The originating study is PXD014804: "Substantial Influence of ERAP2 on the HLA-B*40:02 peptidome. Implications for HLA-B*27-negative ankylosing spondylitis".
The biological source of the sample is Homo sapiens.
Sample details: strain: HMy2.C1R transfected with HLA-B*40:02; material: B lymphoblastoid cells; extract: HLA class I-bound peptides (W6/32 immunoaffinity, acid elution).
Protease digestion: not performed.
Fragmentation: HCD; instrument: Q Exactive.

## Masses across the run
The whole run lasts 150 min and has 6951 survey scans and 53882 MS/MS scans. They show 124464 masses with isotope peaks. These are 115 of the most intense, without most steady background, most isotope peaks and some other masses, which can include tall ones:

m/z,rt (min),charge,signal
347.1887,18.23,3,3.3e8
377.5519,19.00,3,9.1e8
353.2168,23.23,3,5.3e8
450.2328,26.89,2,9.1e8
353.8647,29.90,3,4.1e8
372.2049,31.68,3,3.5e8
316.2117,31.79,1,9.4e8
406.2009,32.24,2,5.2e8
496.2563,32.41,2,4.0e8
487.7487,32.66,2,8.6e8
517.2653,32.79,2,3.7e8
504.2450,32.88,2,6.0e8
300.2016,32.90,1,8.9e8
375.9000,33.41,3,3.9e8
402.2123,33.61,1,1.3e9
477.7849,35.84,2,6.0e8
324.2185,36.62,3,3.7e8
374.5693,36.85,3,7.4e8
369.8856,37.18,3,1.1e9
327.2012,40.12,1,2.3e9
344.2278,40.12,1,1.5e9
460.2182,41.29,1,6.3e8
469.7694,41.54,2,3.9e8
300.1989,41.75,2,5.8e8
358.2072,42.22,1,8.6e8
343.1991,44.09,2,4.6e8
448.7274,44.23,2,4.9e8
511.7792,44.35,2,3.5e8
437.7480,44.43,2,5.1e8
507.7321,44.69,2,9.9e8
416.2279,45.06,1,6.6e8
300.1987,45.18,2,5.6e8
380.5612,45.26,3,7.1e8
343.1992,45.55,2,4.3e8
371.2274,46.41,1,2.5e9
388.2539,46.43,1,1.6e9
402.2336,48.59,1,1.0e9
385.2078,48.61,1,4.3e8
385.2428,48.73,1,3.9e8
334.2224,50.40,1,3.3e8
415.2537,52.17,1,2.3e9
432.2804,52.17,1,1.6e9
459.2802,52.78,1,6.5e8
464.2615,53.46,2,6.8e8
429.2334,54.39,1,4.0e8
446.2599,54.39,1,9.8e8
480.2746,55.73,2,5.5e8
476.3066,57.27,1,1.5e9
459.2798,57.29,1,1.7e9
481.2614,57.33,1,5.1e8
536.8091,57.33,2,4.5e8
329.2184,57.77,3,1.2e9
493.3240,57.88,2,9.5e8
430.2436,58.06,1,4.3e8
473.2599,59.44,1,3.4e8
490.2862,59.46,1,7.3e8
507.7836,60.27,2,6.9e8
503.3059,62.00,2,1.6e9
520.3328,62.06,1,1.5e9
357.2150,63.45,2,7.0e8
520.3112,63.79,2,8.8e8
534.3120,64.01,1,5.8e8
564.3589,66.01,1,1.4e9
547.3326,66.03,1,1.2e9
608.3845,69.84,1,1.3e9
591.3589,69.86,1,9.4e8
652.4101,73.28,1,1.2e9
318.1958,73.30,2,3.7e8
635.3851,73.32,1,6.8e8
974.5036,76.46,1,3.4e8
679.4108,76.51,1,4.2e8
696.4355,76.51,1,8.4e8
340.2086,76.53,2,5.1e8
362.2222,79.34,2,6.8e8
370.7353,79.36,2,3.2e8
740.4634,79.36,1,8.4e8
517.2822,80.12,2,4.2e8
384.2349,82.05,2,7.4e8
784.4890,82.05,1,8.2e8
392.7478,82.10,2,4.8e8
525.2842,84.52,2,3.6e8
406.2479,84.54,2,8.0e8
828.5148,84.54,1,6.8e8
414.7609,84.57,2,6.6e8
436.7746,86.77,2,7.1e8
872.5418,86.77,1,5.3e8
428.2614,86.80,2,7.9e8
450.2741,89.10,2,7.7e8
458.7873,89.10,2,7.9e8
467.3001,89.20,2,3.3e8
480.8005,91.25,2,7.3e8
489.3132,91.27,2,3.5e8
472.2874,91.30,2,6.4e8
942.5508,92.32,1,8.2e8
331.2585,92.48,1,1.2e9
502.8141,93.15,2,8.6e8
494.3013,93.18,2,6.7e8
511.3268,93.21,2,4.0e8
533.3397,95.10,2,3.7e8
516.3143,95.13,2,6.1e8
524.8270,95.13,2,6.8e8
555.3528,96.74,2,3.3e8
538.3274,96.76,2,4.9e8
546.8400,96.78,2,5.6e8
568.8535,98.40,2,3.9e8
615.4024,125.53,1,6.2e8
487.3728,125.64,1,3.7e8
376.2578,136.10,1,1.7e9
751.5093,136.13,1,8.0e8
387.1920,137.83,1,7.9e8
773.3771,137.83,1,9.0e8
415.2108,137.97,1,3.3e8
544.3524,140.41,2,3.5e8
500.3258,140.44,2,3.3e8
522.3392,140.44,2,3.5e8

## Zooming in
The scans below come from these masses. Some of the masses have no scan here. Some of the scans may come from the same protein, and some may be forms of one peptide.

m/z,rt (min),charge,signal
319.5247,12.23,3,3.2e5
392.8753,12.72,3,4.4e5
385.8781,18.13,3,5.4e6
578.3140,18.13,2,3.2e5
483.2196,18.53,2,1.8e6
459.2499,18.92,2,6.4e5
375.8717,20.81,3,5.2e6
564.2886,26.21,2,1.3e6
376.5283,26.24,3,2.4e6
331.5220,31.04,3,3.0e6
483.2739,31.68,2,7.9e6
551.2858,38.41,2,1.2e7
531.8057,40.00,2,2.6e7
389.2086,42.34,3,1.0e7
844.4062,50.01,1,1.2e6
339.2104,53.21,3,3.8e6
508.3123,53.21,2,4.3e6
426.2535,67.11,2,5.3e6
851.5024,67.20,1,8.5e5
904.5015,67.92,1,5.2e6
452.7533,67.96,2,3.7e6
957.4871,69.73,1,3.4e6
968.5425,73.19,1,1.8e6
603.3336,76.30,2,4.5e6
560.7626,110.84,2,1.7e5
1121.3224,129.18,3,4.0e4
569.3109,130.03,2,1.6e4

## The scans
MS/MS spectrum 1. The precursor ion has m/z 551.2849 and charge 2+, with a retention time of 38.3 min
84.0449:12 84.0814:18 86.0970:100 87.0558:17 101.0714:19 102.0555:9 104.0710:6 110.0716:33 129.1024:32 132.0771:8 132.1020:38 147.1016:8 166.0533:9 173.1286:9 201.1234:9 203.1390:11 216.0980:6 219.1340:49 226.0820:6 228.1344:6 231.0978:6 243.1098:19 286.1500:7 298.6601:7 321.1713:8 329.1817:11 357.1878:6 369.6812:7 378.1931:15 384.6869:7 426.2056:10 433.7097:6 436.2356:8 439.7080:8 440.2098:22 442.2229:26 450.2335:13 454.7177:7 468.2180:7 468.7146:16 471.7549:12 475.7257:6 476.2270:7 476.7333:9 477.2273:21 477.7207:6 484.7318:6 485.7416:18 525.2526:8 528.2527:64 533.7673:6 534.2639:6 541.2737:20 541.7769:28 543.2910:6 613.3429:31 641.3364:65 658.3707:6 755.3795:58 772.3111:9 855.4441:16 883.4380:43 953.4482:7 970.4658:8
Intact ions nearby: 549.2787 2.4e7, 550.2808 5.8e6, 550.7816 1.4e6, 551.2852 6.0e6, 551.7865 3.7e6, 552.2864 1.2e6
Best candidate: REAGNINQSL
Assignment confidence: 99%
Competing matches: none
From: Kinesin-like protein KIF11 (KIF11, P52732) (or a close relative)
Fragment assignments:
132.10,y1
219.13,y2
286.15,b2
357.19,b3
528.25,b5
641.34,b6
321.17,b6^2
755.38,b7
378.19,b7^2
883.44,b8
442.22,b8^2
970.47,b9
485.74,b9^2
201.12,y2-H2O
329.18,y3-H2O
369.68,b7-NH3^2
433.71,b8-NH3^2
953.45,b9-NH3
476.73,b9-H2O^2
477.23,b9-NH3^2
613.34,a6
855.44,a8
216.10,QS internal
228.13,NI internal
243.11,NQ internal
84.04,imm E-H2O
86.10,imm L/I
87.06,imm N
101.07,imm Q
102.06,imm E

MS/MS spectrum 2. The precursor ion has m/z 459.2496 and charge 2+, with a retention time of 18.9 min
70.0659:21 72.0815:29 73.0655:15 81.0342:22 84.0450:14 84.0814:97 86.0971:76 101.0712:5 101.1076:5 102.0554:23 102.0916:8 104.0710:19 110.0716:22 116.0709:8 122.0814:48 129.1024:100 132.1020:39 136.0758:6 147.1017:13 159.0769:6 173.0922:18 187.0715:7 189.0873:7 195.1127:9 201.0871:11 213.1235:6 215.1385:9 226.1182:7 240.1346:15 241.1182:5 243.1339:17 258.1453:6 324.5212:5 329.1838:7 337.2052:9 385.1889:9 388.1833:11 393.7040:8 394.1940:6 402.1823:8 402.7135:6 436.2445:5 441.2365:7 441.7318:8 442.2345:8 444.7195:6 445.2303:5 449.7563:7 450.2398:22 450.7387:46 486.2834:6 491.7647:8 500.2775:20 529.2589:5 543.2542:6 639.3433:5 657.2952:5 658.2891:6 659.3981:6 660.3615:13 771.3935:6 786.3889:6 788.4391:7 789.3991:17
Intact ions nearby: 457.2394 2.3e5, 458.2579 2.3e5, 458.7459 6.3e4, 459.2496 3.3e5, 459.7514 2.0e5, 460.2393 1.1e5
Best candidate: KEAAESGII
Assignment confidence: 85%
Competing matches: none
From: Protein MON2 homolog (MON2, Q7Z3U7)
Fragment assignments:
132.10,y1
660.36,y7
789.40,y8
258.15,b2
329.18,b3
529.26,b5
786.39,b8
393.70,b8^2
500.28,y5-H2O
771.39,y8-H2O
240.13,b2-H2O
241.12,b2-NH3
385.19,b8-NH3^2
101.11,a1
450.24,parent-H2O^2
450.74,parent-NH3^2
84.05,imm E-H2O
84.08,imm K-NH3
86.10,imm L/I
102.06,imm E

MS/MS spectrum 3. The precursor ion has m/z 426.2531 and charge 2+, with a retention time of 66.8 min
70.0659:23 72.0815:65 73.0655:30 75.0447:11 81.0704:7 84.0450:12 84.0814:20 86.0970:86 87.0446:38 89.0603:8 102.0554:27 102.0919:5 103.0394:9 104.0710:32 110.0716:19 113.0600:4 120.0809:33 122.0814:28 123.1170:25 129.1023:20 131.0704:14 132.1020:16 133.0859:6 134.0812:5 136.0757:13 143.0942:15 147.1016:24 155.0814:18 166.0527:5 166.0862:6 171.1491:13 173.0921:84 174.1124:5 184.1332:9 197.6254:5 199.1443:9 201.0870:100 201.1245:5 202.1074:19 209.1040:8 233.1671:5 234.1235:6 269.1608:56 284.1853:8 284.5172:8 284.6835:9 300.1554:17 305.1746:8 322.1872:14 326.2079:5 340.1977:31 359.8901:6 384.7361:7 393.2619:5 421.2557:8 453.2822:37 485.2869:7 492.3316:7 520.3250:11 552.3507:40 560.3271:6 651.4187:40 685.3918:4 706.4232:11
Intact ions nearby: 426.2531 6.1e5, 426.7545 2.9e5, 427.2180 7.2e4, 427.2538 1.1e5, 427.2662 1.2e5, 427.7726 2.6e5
Best candidate: AEVVLAHL
Assignment confidence: 99%
Competing matches: none
From: Dolichyl-diphosphooligosaccharide--protein glycosyltransferase subunit 1 (RPN1, P04843)
Fragment assignments:
132.10,y1
269.16,y2
340.20,y3
453.28,y4
552.35,y5
651.42,y6
201.09,b2
300.16,b3
322.19,y3-H2O
173.09,a2
171.15,VV-CO internal
199.14,VV internal
209.10,AH internal
421.26,VLAH internal
72.08,imm V
84.05,imm E-H2O
86.10,imm L/I
102.06,imm E
110.07,imm H

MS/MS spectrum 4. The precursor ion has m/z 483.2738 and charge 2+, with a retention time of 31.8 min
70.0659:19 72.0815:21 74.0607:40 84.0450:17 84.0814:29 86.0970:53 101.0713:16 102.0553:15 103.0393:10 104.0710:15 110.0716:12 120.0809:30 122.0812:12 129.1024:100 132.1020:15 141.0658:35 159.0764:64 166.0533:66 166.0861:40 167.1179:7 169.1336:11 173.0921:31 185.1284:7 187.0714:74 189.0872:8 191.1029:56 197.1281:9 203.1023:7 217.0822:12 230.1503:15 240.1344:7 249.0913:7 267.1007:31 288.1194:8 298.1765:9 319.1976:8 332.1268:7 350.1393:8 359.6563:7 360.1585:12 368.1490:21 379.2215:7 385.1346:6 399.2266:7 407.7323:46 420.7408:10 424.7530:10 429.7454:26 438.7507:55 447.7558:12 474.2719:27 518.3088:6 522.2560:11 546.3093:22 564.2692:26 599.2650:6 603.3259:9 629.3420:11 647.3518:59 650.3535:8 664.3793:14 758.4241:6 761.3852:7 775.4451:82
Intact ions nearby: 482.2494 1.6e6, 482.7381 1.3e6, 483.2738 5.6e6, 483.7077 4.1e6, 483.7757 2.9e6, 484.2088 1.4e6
Best candidate: REFLTKTA
Assignment confidence: 99%
Competing matches: none
From: Serine/threonine-protein phosphatase 4 regulatory subunit 3A (PPP4R3A, Q6IN85) (or a close relative)
Fragment assignments:
191.10,y2
319.20,y3
546.31,b4
647.35,b5
775.45,b6
438.75,b7^2
173.09,y2-H2O
629.34,b5-H2O
758.42,b6-NH3
379.22,b6-H2O^2
429.75,b7-H2O^2
518.31,a4
474.27,parent-H2O^2
74.06,imm T
84.05,imm E-H2O
84.08,imm K-NH3
86.10,imm L/I
102.06,imm E
120.08,imm F
Probably mixed in: GETDPVTTM(+15.99)/2 at m/z 483.71, with y1 166.05, b2 187.07, y2 267.10, b3 288.12, y3 368.15, y5 564.27, b6 599.27

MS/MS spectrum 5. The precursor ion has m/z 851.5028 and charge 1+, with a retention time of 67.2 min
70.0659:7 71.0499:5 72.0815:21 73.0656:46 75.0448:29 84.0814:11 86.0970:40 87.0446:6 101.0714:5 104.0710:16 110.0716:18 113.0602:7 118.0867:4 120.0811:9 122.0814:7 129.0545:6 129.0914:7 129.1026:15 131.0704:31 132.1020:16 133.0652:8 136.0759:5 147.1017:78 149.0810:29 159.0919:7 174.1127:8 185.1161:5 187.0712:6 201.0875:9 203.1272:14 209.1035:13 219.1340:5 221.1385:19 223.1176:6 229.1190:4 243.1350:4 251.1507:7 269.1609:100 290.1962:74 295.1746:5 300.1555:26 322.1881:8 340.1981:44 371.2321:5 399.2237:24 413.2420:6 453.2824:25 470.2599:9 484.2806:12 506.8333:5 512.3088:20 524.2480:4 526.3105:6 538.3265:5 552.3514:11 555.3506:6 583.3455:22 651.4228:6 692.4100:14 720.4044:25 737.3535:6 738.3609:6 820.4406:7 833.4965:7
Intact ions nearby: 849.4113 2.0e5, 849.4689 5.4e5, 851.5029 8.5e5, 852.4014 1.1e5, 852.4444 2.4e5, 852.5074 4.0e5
The same neutral mass as scan 3, at another charge and at about the same time. Recurring here: scan 3's b2, b3, y1, y2, y3, y4, y5 and y6.
Best candidate: AEVVLAHL
Assignment confidence: 99%
Competing matches: none
From: Dolichyl-diphosphooligosaccharide--protein glycosyltransferase subunit 1 (RPN1, P04843)
Fragment assignments:
132.10,y1
269.16,y2
340.20,y3
453.28,y4
552.35,y5
651.42,y6
201.09,b2
300.16,b3
399.22,b4
512.31,b5
583.35,b6
720.40,b7
251.15,y2-H2O
322.19,y3-H2O
371.23,a4
555.35,a6
692.41,a7
833.50,parent-H2O
209.10,AH internal
229.12,EV internal
72.08,imm V
86.10,imm L/I
110.07,imm H

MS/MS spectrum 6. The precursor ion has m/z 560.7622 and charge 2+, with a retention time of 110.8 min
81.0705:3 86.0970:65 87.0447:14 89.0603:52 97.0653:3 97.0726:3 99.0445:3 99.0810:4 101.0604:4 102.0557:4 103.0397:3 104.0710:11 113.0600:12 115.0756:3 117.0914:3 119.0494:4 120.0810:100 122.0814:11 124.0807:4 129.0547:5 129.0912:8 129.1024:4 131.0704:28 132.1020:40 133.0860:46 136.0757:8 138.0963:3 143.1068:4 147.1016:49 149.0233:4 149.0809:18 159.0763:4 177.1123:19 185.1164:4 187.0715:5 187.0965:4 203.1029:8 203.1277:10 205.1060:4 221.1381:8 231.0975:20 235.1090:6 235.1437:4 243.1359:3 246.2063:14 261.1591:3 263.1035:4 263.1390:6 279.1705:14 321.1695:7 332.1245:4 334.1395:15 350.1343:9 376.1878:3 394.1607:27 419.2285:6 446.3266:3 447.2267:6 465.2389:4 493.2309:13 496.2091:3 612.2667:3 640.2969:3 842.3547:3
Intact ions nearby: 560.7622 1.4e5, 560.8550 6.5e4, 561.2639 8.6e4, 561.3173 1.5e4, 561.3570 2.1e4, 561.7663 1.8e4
Best candidate: TEYVFSDFL
Assignment confidence: 99%
Competing matches: none
From: Pannexin-1 (PANX1, Q96RD7)
Fragment assignments:
132.10,y1
279.17,y2
231.10,b2
394.16,b3
493.23,b4
640.30,b5
842.35,b7
261.16,y2-H2O
376.19,y3-H2O
203.10,a2
332.12,FSD-H2O internal
350.13,FSD internal
86.10,imm L/I
102.06,imm E
120.08,imm F
136.08,imm Y

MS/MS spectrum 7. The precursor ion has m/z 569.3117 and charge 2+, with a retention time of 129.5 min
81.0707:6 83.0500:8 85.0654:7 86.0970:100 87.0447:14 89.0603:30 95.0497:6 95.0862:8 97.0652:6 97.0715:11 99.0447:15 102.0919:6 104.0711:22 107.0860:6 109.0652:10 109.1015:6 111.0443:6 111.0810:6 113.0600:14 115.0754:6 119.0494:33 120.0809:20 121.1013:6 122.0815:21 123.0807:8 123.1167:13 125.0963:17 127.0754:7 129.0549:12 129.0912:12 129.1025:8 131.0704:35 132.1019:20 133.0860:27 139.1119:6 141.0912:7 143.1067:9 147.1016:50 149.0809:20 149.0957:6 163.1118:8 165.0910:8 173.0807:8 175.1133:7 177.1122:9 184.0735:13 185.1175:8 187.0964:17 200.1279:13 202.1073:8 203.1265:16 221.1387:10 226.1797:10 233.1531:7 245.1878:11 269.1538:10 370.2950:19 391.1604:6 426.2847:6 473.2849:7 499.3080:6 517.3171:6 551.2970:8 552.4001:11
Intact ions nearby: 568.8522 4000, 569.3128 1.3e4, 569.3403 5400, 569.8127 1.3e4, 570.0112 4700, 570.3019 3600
Best candidate: FENEFLLLL
Assignment confidence: 80%
Competing matches: none
From: Active breakpoint cluster region-related protein (ABR, Q12979), if the peptide is right
Fragment assignments:
132.10,y1
245.19,y2
391.16,b3
86.10,imm L/I
120.08,imm F

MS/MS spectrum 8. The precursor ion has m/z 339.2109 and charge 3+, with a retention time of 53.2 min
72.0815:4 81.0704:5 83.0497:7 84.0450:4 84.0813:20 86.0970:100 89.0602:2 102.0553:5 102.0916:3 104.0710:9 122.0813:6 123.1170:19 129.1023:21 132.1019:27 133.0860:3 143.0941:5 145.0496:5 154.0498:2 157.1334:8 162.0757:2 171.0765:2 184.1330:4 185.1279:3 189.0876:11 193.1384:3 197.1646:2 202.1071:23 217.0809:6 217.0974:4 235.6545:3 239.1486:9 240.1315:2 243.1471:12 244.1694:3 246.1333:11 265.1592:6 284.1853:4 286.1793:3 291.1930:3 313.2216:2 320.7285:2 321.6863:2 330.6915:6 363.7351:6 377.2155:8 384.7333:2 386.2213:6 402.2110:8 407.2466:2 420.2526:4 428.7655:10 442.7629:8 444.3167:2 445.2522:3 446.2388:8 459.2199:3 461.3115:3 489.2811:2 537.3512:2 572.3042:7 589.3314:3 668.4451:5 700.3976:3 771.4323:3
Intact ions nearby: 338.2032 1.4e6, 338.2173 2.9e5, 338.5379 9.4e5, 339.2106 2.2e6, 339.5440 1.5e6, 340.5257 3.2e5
Best candidate: SEKNLKALL
Assignment confidence: 99%
Competing matches: none
From: MSL complex subunit 3 (MSL3, Q8N5Y2)
Fragment assignments:
132.10,y1
444.32,y4
217.08,b2
459.22,b4
572.30,b5
700.40,b6
771.43,b7
386.22,b7^2
442.76,b8^2
377.22,b7-H2O^2
189.09,a2
313.22,LKA internal
84.05,imm E-H2O
84.08,imm K-NH3
86.10,imm L/I
102.06,imm E

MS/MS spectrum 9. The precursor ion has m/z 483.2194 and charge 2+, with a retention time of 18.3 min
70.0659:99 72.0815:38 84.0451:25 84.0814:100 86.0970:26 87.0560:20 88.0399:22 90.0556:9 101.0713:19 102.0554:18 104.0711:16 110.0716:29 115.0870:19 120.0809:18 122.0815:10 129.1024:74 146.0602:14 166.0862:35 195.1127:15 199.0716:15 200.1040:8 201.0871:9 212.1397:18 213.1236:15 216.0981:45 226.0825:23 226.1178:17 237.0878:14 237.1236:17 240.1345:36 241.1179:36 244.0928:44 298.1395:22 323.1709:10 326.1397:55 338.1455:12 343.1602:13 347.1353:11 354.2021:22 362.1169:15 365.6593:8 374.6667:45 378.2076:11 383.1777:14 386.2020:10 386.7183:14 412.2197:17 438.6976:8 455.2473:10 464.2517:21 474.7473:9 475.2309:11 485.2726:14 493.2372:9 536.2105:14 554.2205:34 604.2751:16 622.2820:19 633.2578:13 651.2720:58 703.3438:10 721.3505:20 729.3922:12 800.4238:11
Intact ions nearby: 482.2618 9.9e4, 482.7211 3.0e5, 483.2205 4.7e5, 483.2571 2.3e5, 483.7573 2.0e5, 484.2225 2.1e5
Best candidate: AEHSEPPQA
Assignment confidence: 99%
Competing matches: none
From: Pancreatic progenitor cell differentiation and proliferation factor (PPDPF, Q9H3Y8)
Fragment assignments:
90.06,y1
412.22,y4
383.18,y7^2
201.09,b2
338.15,b3
554.22,b5
651.27,b6
326.14,b6^2
374.67,b7^2
438.70,b8^2
200.10,y2-H2O
298.14,y3-NH3
536.21,b5-H2O
633.26,b6-H2O
365.66,b7-H2O^2
323.17,PPQ internal
70.07,imm P
84.05,imm E-H2O
101.07,imm Q
102.06,imm E
110.07,imm H

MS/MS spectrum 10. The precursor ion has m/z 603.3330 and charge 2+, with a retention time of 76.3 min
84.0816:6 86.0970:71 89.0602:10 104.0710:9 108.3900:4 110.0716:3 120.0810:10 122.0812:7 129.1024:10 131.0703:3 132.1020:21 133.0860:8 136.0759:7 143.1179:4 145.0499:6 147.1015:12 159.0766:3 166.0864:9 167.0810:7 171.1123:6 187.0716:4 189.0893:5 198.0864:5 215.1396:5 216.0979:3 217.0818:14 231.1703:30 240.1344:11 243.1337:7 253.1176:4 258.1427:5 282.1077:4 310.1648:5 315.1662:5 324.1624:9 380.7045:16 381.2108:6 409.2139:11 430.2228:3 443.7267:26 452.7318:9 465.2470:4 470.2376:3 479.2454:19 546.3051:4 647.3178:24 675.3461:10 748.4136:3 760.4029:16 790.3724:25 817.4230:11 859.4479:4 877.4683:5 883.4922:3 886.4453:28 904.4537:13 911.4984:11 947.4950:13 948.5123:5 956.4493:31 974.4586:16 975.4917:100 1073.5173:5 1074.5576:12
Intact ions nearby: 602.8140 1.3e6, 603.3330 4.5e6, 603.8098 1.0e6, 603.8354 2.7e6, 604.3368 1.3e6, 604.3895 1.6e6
Best candidate: REM(+15.99)TILGSAVL
Assignment confidence: 95%
Competing matches: none
From: Heat shock 70 kDa protein 13 (HSPA13, P48723)
Fragment assignments:
132.10,y1
231.17,y2
647.32,b5
324.16,b5^2
760.40,b6
380.70,b6^2
817.42,b7
409.21,b7^2
904.45,b8
452.73,b8^2
975.49,b9
1074.56,b10
470.24,b4-CH4SO
886.45,b8-H2O
443.73,b8-H2O^2
911.50,b9-CH4SO
479.25,b9-H2O^2
947.50,a9
143.12,LG-CO internal
159.08,SA internal
171.11,LG internal
198.09,GSA-H2O internal
215.14,TI internal
216.10,GSA internal
240.13,LGS-H2O internal
258.14,LGS internal
315.17,GSAV internal
86.10,imm L/I

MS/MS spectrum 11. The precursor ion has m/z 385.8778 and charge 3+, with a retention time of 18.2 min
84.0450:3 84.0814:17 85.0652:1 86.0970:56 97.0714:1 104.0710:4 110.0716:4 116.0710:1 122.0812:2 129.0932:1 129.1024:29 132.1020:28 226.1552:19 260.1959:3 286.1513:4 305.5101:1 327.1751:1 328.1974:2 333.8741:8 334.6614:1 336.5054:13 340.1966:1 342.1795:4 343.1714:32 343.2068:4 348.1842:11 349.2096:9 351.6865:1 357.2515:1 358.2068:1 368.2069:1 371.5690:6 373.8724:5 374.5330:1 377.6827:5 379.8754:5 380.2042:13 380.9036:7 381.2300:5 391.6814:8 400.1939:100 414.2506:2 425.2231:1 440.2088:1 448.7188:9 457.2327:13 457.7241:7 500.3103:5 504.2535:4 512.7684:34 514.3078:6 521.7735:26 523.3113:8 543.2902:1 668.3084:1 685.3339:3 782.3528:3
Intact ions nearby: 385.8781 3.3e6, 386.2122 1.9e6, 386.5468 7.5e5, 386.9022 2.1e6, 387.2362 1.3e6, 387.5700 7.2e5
Best candidate: RERQDNPKL
Assignment confidence: 99%
Competing matches: none
From: Serine/threonine-protein phosphatase 4 regulatory subunit 3A (PPP4R3A, Q6IN85)
Fragment assignments:
132.10,y1
260.20,y2
357.25,y3
286.15,b2
685.33,b5
343.17,b5^2
400.19,b6^2
448.72,b7^2
512.77,b8^2
425.22,b3-NH3
668.31,b5-NH3
334.66,b5-NH3^2
782.35,b6-NH3
391.68,b6-NH3^2
440.21,b7-NH3^2
504.25,b8-NH3^2
414.25,a3
379.88,parent-H2O^3
380.20,parent-NH3^3
226.16,PK internal
340.20,NPK internal
84.05,imm E-H2O
84.08,imm K-NH3
86.10,imm L/I

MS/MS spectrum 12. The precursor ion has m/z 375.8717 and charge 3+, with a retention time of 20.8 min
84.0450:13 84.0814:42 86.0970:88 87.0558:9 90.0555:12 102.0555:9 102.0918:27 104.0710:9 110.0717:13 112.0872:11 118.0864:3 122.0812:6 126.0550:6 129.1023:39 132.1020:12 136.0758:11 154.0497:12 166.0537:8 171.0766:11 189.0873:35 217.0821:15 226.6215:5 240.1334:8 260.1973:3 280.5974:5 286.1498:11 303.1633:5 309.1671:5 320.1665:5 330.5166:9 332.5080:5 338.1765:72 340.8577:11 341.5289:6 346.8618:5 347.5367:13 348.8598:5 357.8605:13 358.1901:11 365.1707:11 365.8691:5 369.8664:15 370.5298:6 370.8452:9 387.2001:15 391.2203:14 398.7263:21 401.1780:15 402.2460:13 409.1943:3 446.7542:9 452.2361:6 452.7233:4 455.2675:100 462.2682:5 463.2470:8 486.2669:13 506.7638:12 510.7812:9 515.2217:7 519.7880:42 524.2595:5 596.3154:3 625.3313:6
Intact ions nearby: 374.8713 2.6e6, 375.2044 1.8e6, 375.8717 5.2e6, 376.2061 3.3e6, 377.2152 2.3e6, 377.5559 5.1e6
Best candidate: SEKRYSRSL
Assignment confidence: 99%
Competing matches: none
From: Tubulin-folding cofactor B (TBCB, Q99426)
Fragment assignments:
132.10,y1
462.27,y4
625.33,y5
391.22,y6^2
455.27,y7^2
519.79,y8^2
346.86,y8^3
217.08,b2
446.75,y7-NH3^2
510.78,y8-H2O^2
189.09,a2
369.87,parent-H2O^3
84.05,imm E-H2O
84.08,imm K-NH3
86.10,imm L/I
102.06,imm E
112.09,imm R-NH3
136.08,imm Y

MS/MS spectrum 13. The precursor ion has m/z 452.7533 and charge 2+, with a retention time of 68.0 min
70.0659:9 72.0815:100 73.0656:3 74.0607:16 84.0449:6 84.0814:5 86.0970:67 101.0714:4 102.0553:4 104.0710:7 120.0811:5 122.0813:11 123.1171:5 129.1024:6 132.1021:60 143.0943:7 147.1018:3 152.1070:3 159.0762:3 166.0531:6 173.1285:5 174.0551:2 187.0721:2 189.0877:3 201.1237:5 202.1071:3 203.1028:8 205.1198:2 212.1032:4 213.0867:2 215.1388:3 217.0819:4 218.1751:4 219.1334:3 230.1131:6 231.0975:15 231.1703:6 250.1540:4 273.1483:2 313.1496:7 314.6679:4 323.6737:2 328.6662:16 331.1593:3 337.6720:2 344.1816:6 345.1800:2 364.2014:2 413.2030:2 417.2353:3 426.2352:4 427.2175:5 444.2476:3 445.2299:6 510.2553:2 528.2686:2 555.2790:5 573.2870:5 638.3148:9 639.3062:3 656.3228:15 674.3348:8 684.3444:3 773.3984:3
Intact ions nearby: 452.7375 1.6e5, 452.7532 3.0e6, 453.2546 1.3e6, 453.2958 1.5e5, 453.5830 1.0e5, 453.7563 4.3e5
Best candidate: TELTQTVL
Assignment confidence: 99%
Competing matches: none
From: Ski-like protein (SKIL, P12757)
Fragment assignments:
132.10,y1
231.17,y2
231.10,b2
344.18,b3
445.23,b4
573.29,b5
674.33,b6
773.40,b7
213.09,b2-H2O
427.22,b4-H2O
555.28,b5-H2O
656.32,b6-H2O
74.06,a1
203.10,a2
417.24,a4
173.13,TV-CO internal
201.12,TV internal
212.10,TQ-H2O internal
215.14,LT internal
230.11,TQ internal
313.15,TQT-H2O internal
331.16,TQT internal
444.25,LTQT internal
72.08,imm V
84.04,imm E-H2O
86.10,imm L/I
101.07,imm Q
102.06,imm E

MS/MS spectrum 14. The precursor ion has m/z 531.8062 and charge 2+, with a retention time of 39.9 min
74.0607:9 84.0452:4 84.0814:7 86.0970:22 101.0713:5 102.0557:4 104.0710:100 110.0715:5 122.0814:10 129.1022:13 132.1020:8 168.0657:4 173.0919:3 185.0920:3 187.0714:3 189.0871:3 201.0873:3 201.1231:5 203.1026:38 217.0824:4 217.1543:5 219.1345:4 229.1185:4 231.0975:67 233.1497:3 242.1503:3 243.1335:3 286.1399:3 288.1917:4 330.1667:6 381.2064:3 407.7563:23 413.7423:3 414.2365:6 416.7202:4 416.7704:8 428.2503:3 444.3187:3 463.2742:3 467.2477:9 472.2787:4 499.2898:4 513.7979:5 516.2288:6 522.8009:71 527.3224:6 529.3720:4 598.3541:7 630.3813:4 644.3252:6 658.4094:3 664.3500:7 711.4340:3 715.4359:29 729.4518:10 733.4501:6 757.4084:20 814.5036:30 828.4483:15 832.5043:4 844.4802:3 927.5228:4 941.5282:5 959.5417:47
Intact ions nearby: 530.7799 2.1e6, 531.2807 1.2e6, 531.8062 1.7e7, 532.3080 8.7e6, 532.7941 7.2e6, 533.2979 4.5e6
Best candidate: no peptide assigned

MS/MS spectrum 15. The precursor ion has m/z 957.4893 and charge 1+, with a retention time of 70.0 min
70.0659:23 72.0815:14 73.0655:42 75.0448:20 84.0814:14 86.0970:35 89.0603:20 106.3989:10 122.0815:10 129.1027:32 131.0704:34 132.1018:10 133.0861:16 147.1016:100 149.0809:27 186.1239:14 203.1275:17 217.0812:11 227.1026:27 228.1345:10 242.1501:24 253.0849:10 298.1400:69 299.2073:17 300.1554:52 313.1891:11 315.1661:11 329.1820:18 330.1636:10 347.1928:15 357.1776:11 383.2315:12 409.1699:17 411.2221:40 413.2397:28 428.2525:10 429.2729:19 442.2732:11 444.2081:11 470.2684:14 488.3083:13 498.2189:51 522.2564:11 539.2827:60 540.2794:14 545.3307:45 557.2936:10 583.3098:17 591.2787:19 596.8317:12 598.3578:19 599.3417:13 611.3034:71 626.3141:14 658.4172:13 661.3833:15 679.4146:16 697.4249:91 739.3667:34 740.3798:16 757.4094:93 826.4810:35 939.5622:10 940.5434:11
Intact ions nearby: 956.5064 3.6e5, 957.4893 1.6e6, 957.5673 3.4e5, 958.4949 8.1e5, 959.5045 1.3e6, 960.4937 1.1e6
Best candidate: AEPEALQSL
Assignment confidence: 99%
Competing matches: none
From: MSL complex subunit 3 (MSL3, Q8N5Y2)
Fragment assignments:
132.10,y1
347.19,y3
757.41,y7
298.14,b3
498.22,b5
611.30,b6
739.37,b7
329.18,y3-H2O
740.38,y7-NH3
409.17,b4-H2O
583.31,a6
313.19,ALQ internal
411.22,PEAL internal
539.28,PEALQ internal
626.31,PEALQS internal
70.07,imm P
86.10,imm L/I

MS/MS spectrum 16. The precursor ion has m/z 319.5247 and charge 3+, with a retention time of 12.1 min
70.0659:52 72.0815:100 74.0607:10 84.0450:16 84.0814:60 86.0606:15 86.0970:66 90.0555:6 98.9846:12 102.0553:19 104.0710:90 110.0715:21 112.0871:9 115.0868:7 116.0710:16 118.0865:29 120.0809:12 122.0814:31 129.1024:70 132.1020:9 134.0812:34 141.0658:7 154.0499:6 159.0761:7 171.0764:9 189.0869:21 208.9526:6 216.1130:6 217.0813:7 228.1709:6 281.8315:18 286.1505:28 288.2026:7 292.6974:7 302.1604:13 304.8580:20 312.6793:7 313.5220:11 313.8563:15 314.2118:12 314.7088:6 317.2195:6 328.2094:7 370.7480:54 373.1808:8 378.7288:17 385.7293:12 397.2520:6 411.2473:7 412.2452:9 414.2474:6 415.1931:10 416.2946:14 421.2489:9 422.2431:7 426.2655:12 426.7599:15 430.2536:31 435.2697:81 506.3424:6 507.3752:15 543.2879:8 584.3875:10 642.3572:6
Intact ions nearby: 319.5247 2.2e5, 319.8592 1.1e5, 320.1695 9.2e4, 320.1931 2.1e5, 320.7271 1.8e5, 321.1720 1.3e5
Best candidate: SERPAKRL
Assignment confidence: 99%
Competing matches: none
From: Mesoderm induction early response protein 3 (MIER3, Q7Z3K6)
Fragment assignments:
132.10,y1
288.20,y2
416.29,y3
584.39,y5
292.70,y5^2
370.75,y6^2
435.27,y7^2
217.08,b2
373.18,b3
426.27,y7-H2O^2
426.76,y7-NH3^2
189.09,a2
313.52,parent-H2O^3
70.07,imm P
84.05,imm E-H2O
84.08,imm K-NH3
86.10,imm L/I
102.06,imm E
112.09,imm R-NH3
Probably mixed in: REEKVKAV/3 at m/z 320.19, with y1 118.09, b2 286.15, y3 317.22, b3 415.19, b4 543.29, b5 642.36

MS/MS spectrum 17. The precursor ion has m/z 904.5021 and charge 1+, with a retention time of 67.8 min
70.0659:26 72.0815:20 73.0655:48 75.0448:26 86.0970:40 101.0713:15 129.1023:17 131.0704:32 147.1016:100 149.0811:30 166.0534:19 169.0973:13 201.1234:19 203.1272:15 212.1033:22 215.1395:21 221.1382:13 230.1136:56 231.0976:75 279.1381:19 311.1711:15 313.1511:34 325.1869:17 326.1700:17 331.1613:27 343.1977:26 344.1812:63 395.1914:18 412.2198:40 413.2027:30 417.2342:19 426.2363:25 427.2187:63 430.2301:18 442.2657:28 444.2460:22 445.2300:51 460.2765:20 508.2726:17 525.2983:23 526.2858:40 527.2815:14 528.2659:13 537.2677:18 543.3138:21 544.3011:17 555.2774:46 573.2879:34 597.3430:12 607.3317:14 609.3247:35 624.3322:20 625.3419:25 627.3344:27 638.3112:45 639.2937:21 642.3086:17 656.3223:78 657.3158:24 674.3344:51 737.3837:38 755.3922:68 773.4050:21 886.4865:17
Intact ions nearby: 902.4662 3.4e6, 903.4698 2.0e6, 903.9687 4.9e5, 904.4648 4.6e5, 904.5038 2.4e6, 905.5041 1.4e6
The same neutral mass as scan 13, in a different charge state and at about the same time. Recurring here: scan 13's b2, b3, b4, b5, b6 and b7.
Best candidate: TELTQTVL
Assignment confidence: 99%
Competing matches: none
From: Ski-like protein (SKIL, P12757)
Fragment assignments:
460.28,y4
231.10,b2
344.18,b3
445.23,b4
573.29,b5
674.33,b6
773.41,b7
442.27,y4-H2O
543.31,y5-H2O
544.30,y5-NH3
427.22,b4-H2O
555.28,b5-H2O
656.32,b6-H2O
755.39,b7-H2O
417.23,a4
886.49,parent-H2O
313.15,TQT-H2O internal
325.19,LTQ-H2O internal
331.16,TQT internal
343.20,LTQ internal
430.23,TQTV internal
444.25,LTQT internal
72.08,imm V
86.10,imm L/I
101.07,imm Q

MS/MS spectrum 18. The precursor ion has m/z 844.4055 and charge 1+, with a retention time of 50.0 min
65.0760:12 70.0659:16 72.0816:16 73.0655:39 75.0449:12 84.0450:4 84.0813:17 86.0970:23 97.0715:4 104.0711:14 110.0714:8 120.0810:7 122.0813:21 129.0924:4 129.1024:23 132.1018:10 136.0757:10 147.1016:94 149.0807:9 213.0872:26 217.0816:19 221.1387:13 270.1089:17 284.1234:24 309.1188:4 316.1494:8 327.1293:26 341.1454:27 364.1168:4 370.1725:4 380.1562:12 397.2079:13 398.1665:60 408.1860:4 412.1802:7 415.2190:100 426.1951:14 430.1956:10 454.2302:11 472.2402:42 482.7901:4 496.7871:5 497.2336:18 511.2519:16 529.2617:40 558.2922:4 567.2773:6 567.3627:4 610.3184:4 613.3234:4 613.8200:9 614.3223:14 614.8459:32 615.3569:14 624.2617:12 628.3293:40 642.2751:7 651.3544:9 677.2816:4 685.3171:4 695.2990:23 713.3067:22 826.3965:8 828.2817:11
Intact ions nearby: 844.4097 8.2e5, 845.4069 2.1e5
Best candidate: SEVGGPDAL
Assignment confidence: 99%
Competing matches: none
From: Isoleucine--tRNA ligase, mitochondrial (IARS2, Q9NSE4)
Fragment assignments:
132.10,y1
415.22,y4
472.24,y5
529.26,y6
628.33,y7
217.08,b2
316.15,b3
430.20,b5
642.28,b7
713.31,b8
397.21,y4-H2O
454.23,y5-H2O
511.25,y6-H2O
610.32,y7-H2O
412.18,b5-H2O
624.26,b7-H2O
695.30,b8-H2O
685.32,a8
826.40,parent-H2O
213.09,PD internal
270.11,GPD internal
284.12,PDA internal
327.13,GGPD internal
341.15,GPDA internal
70.07,imm P
72.08,imm V
84.05,imm E-H2O
86.10,imm L/I

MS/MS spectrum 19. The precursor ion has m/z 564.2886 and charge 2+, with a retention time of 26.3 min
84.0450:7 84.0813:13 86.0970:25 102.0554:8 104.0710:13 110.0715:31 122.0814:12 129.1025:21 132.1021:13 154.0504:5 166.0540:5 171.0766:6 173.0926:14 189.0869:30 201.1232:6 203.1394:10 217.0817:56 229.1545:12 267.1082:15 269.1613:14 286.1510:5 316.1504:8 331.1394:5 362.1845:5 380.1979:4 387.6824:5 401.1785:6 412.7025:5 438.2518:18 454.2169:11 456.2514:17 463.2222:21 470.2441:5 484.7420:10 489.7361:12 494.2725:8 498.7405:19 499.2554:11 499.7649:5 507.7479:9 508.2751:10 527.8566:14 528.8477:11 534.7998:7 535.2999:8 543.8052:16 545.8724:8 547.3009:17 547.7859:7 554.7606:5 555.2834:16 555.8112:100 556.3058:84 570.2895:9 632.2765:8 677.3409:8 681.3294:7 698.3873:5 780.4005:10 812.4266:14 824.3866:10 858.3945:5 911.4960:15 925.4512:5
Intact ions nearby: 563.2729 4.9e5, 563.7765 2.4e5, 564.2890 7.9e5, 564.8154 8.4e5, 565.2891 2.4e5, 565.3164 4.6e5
Best candidate: SEVNKHETAL
Assignment confidence: 99%
Competing matches: none
From: Serine protease FAM111B (FAM111B, Q6SJ93)
Fragment assignments:
132.10,y1
203.14,y2
570.29,y5
698.39,y6
812.43,y7
911.50,y8
456.25,y8^2
217.08,b2
316.15,b3
824.39,b7
412.70,b7^2
463.22,b8^2
498.74,b9^2
677.34,b6-H2O
454.22,b8-H2O^2
489.74,b9-H2O^2
189.09,a2
555.28,parent-H2O^2
84.05,imm E-H2O
84.08,imm K-NH3
86.10,imm L/I
102.06,imm E
110.07,imm H

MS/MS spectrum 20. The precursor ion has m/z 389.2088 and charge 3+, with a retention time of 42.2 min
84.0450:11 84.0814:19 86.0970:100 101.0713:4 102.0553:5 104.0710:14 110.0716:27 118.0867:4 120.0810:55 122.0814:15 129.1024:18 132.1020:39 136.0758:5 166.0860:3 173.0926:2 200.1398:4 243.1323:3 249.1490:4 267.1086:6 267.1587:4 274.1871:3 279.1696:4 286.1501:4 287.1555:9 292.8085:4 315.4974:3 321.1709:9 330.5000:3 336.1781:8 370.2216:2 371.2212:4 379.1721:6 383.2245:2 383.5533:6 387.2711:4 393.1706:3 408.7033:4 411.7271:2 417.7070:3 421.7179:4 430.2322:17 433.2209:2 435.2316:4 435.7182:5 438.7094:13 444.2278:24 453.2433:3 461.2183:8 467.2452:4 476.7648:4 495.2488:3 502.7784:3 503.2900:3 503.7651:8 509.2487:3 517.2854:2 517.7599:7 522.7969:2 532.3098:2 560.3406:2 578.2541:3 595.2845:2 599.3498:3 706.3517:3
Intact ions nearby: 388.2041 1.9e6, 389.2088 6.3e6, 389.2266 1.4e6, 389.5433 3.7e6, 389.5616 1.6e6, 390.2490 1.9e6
Best candidate: HEKQHNIFL
Assignment confidence: 70%
Competing matches: none
From: Kinesin-like protein KIF11 (KIF11, P52732), if the peptide is right
Fragment assignments:
132.10,y1
279.17,y2
267.11,b2
444.23,b7^2
517.76,b8^2
379.17,b6-NH3^2
435.72,b7-NH3^2
509.25,b8-NH3^2
84.05,imm E-H2O
84.08,imm K-NH3
86.10,imm L/I
101.07,imm Q
102.06,imm E
110.07,imm H
120.08,imm F

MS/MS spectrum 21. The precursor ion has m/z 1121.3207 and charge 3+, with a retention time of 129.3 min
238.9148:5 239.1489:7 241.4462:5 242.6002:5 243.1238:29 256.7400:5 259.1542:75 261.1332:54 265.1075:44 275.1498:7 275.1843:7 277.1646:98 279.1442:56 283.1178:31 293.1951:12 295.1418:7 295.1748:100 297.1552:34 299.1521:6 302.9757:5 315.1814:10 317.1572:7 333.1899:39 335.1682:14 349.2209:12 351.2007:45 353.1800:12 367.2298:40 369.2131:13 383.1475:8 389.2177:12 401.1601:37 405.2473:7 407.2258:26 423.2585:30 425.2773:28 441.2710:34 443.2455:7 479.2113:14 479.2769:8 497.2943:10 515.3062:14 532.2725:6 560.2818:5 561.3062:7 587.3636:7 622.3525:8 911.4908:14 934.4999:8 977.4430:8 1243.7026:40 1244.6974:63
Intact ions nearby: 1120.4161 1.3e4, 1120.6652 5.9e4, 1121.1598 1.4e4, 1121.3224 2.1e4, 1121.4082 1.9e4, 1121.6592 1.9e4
Best candidate: no confident match

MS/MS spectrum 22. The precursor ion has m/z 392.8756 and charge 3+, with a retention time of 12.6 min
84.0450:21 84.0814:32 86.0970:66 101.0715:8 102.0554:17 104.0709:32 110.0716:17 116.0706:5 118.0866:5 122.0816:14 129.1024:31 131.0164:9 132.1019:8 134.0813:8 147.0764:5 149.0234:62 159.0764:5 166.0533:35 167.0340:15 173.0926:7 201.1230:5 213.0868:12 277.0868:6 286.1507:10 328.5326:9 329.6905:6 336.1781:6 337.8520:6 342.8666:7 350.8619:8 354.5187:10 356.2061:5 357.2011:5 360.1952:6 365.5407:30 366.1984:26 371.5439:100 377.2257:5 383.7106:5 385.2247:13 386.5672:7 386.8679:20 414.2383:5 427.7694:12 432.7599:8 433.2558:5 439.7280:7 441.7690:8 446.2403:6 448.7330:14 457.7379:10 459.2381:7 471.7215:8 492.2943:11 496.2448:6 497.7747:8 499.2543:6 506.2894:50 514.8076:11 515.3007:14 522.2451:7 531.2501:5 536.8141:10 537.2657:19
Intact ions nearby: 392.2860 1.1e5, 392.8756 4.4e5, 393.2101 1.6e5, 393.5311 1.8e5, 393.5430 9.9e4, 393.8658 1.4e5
Best candidate: REARQKLEM(+15.99)
Assignment confidence: 65%
Competing matches: none
From: Ski-like protein (SKIL, P12757), if the peptide is right
Fragment assignments:
166.05,y1
446.24,y7^2
286.15,b2
385.22,b6^2
441.77,b7^2
506.29,b8^2
277.09,y2-H2O
414.24,y7-CH4SO^2
432.76,b7-H2O^2
433.26,b7-NH3^2
497.77,b8-NH3^2
371.54,parent-CH4SO^3
356.21,ARQ internal
84.05,imm E-H2O
84.08,imm K-NH3
86.10,imm L/I
101.07,imm Q
102.06,imm E

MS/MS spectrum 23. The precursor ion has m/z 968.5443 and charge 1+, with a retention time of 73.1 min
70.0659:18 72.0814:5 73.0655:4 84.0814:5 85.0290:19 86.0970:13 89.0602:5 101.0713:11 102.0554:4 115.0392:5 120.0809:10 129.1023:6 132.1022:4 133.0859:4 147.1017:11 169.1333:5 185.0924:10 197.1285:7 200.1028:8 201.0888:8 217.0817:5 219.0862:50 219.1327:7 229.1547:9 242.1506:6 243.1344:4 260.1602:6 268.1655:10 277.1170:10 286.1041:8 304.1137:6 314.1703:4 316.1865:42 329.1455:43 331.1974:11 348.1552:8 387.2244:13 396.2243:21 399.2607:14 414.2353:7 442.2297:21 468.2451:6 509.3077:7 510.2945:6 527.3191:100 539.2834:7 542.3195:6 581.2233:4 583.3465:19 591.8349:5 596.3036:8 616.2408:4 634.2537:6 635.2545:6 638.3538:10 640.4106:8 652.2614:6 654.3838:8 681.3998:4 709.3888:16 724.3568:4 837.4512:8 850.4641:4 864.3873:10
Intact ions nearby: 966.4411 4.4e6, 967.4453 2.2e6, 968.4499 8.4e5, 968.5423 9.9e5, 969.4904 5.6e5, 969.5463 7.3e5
Best candidate: AEQLPVAQI
Assignment confidence: 99%
Competing matches: none
From: GPI-anchor transamidase (PIGK, Q92643)
Fragment assignments:
132.10,y1
260.16,y2
331.20,y3
527.32,y5
640.41,y6
201.09,b2
329.15,b3
442.23,b4
539.28,b5
638.35,b6
709.39,b7
837.45,b8
242.15,y2-H2O
510.29,y5-NH3
414.24,a4
268.17,PVA internal
396.22,PVAQ internal
468.25,EQLP internal
70.07,imm P
72.08,imm V
86.10,imm L/I
101.07,imm Q
102.06,imm E

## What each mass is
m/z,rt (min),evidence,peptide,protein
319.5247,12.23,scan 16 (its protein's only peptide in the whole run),SERPAKRL,MIER3 (rests on one peptide)
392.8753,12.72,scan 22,REARQKLEM(+15.99) (uncertain),"SKIL, if the peptide is right"
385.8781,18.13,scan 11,RERQDNPKL,PPP4R3A
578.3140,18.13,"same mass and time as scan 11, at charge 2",RERQDNPKL,PPP4R3A
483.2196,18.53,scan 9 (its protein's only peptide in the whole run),AEHSEPPQA,PPDPF (rests on one peptide)
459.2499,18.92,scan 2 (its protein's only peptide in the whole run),KEAAESGII,MON2 (rests on one peptide)
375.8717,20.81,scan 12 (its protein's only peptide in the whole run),SEKRYSRSL,TBCB (rests on one peptide)
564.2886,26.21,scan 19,SEVNKHETAL,FAM111B
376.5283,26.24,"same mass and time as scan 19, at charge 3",SEVNKHETAL,FAM111B
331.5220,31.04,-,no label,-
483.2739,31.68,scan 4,REFLTKTA,PPP4R3A (or a close relative)
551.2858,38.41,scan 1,REAGNINQSL,KIF11 (or a close relative)
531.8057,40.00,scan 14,no label,-
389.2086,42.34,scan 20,HEKQHNIFL (uncertain),"KIF11, if the peptide is right"
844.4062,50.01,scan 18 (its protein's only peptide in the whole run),SEVGGPDAL,IARS2 (rests on one peptide)
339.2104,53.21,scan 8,SEKNLKALL,MSL3
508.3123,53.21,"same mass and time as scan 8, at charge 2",SEKNLKALL,MSL3
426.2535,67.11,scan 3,AEVVLAHL,RPN1
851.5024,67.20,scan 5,AEVVLAHL,RPN1
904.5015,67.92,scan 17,TELTQTVL,SKIL
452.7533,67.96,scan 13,TELTQTVL,SKIL
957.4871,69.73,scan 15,AEPEALQSL,MSL3
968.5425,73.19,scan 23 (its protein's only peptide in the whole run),AEQLPVAQI,PIGK (rests on one peptide)
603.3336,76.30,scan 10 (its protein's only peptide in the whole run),REM(+15.99)TILGSAVL,HSPA13 (rests on one peptide)
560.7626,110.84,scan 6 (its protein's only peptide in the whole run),TEYVFSDFL,PANX1 (rests on one peptide)
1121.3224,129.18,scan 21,no label,-
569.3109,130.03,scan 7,FENEFLLLL (uncertain),"ABR, if the peptide is right"

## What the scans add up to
- Scans 4 and 11: 2 peptides of Serine/threonine-protein phosphatase 4 regulatory subunit 3A (PPP4R3A, Q6IN85). These scans cover residues 237-244 and 648-656 of its 833 residues. 1 of the peptides could also come from a close relative.
- Scans 8 and 15: 2 peptides of MSL complex subunit 3 (MSL3, Q8N5Y2). These scans cover residues 340-348 and 473-481 of its 521 residues.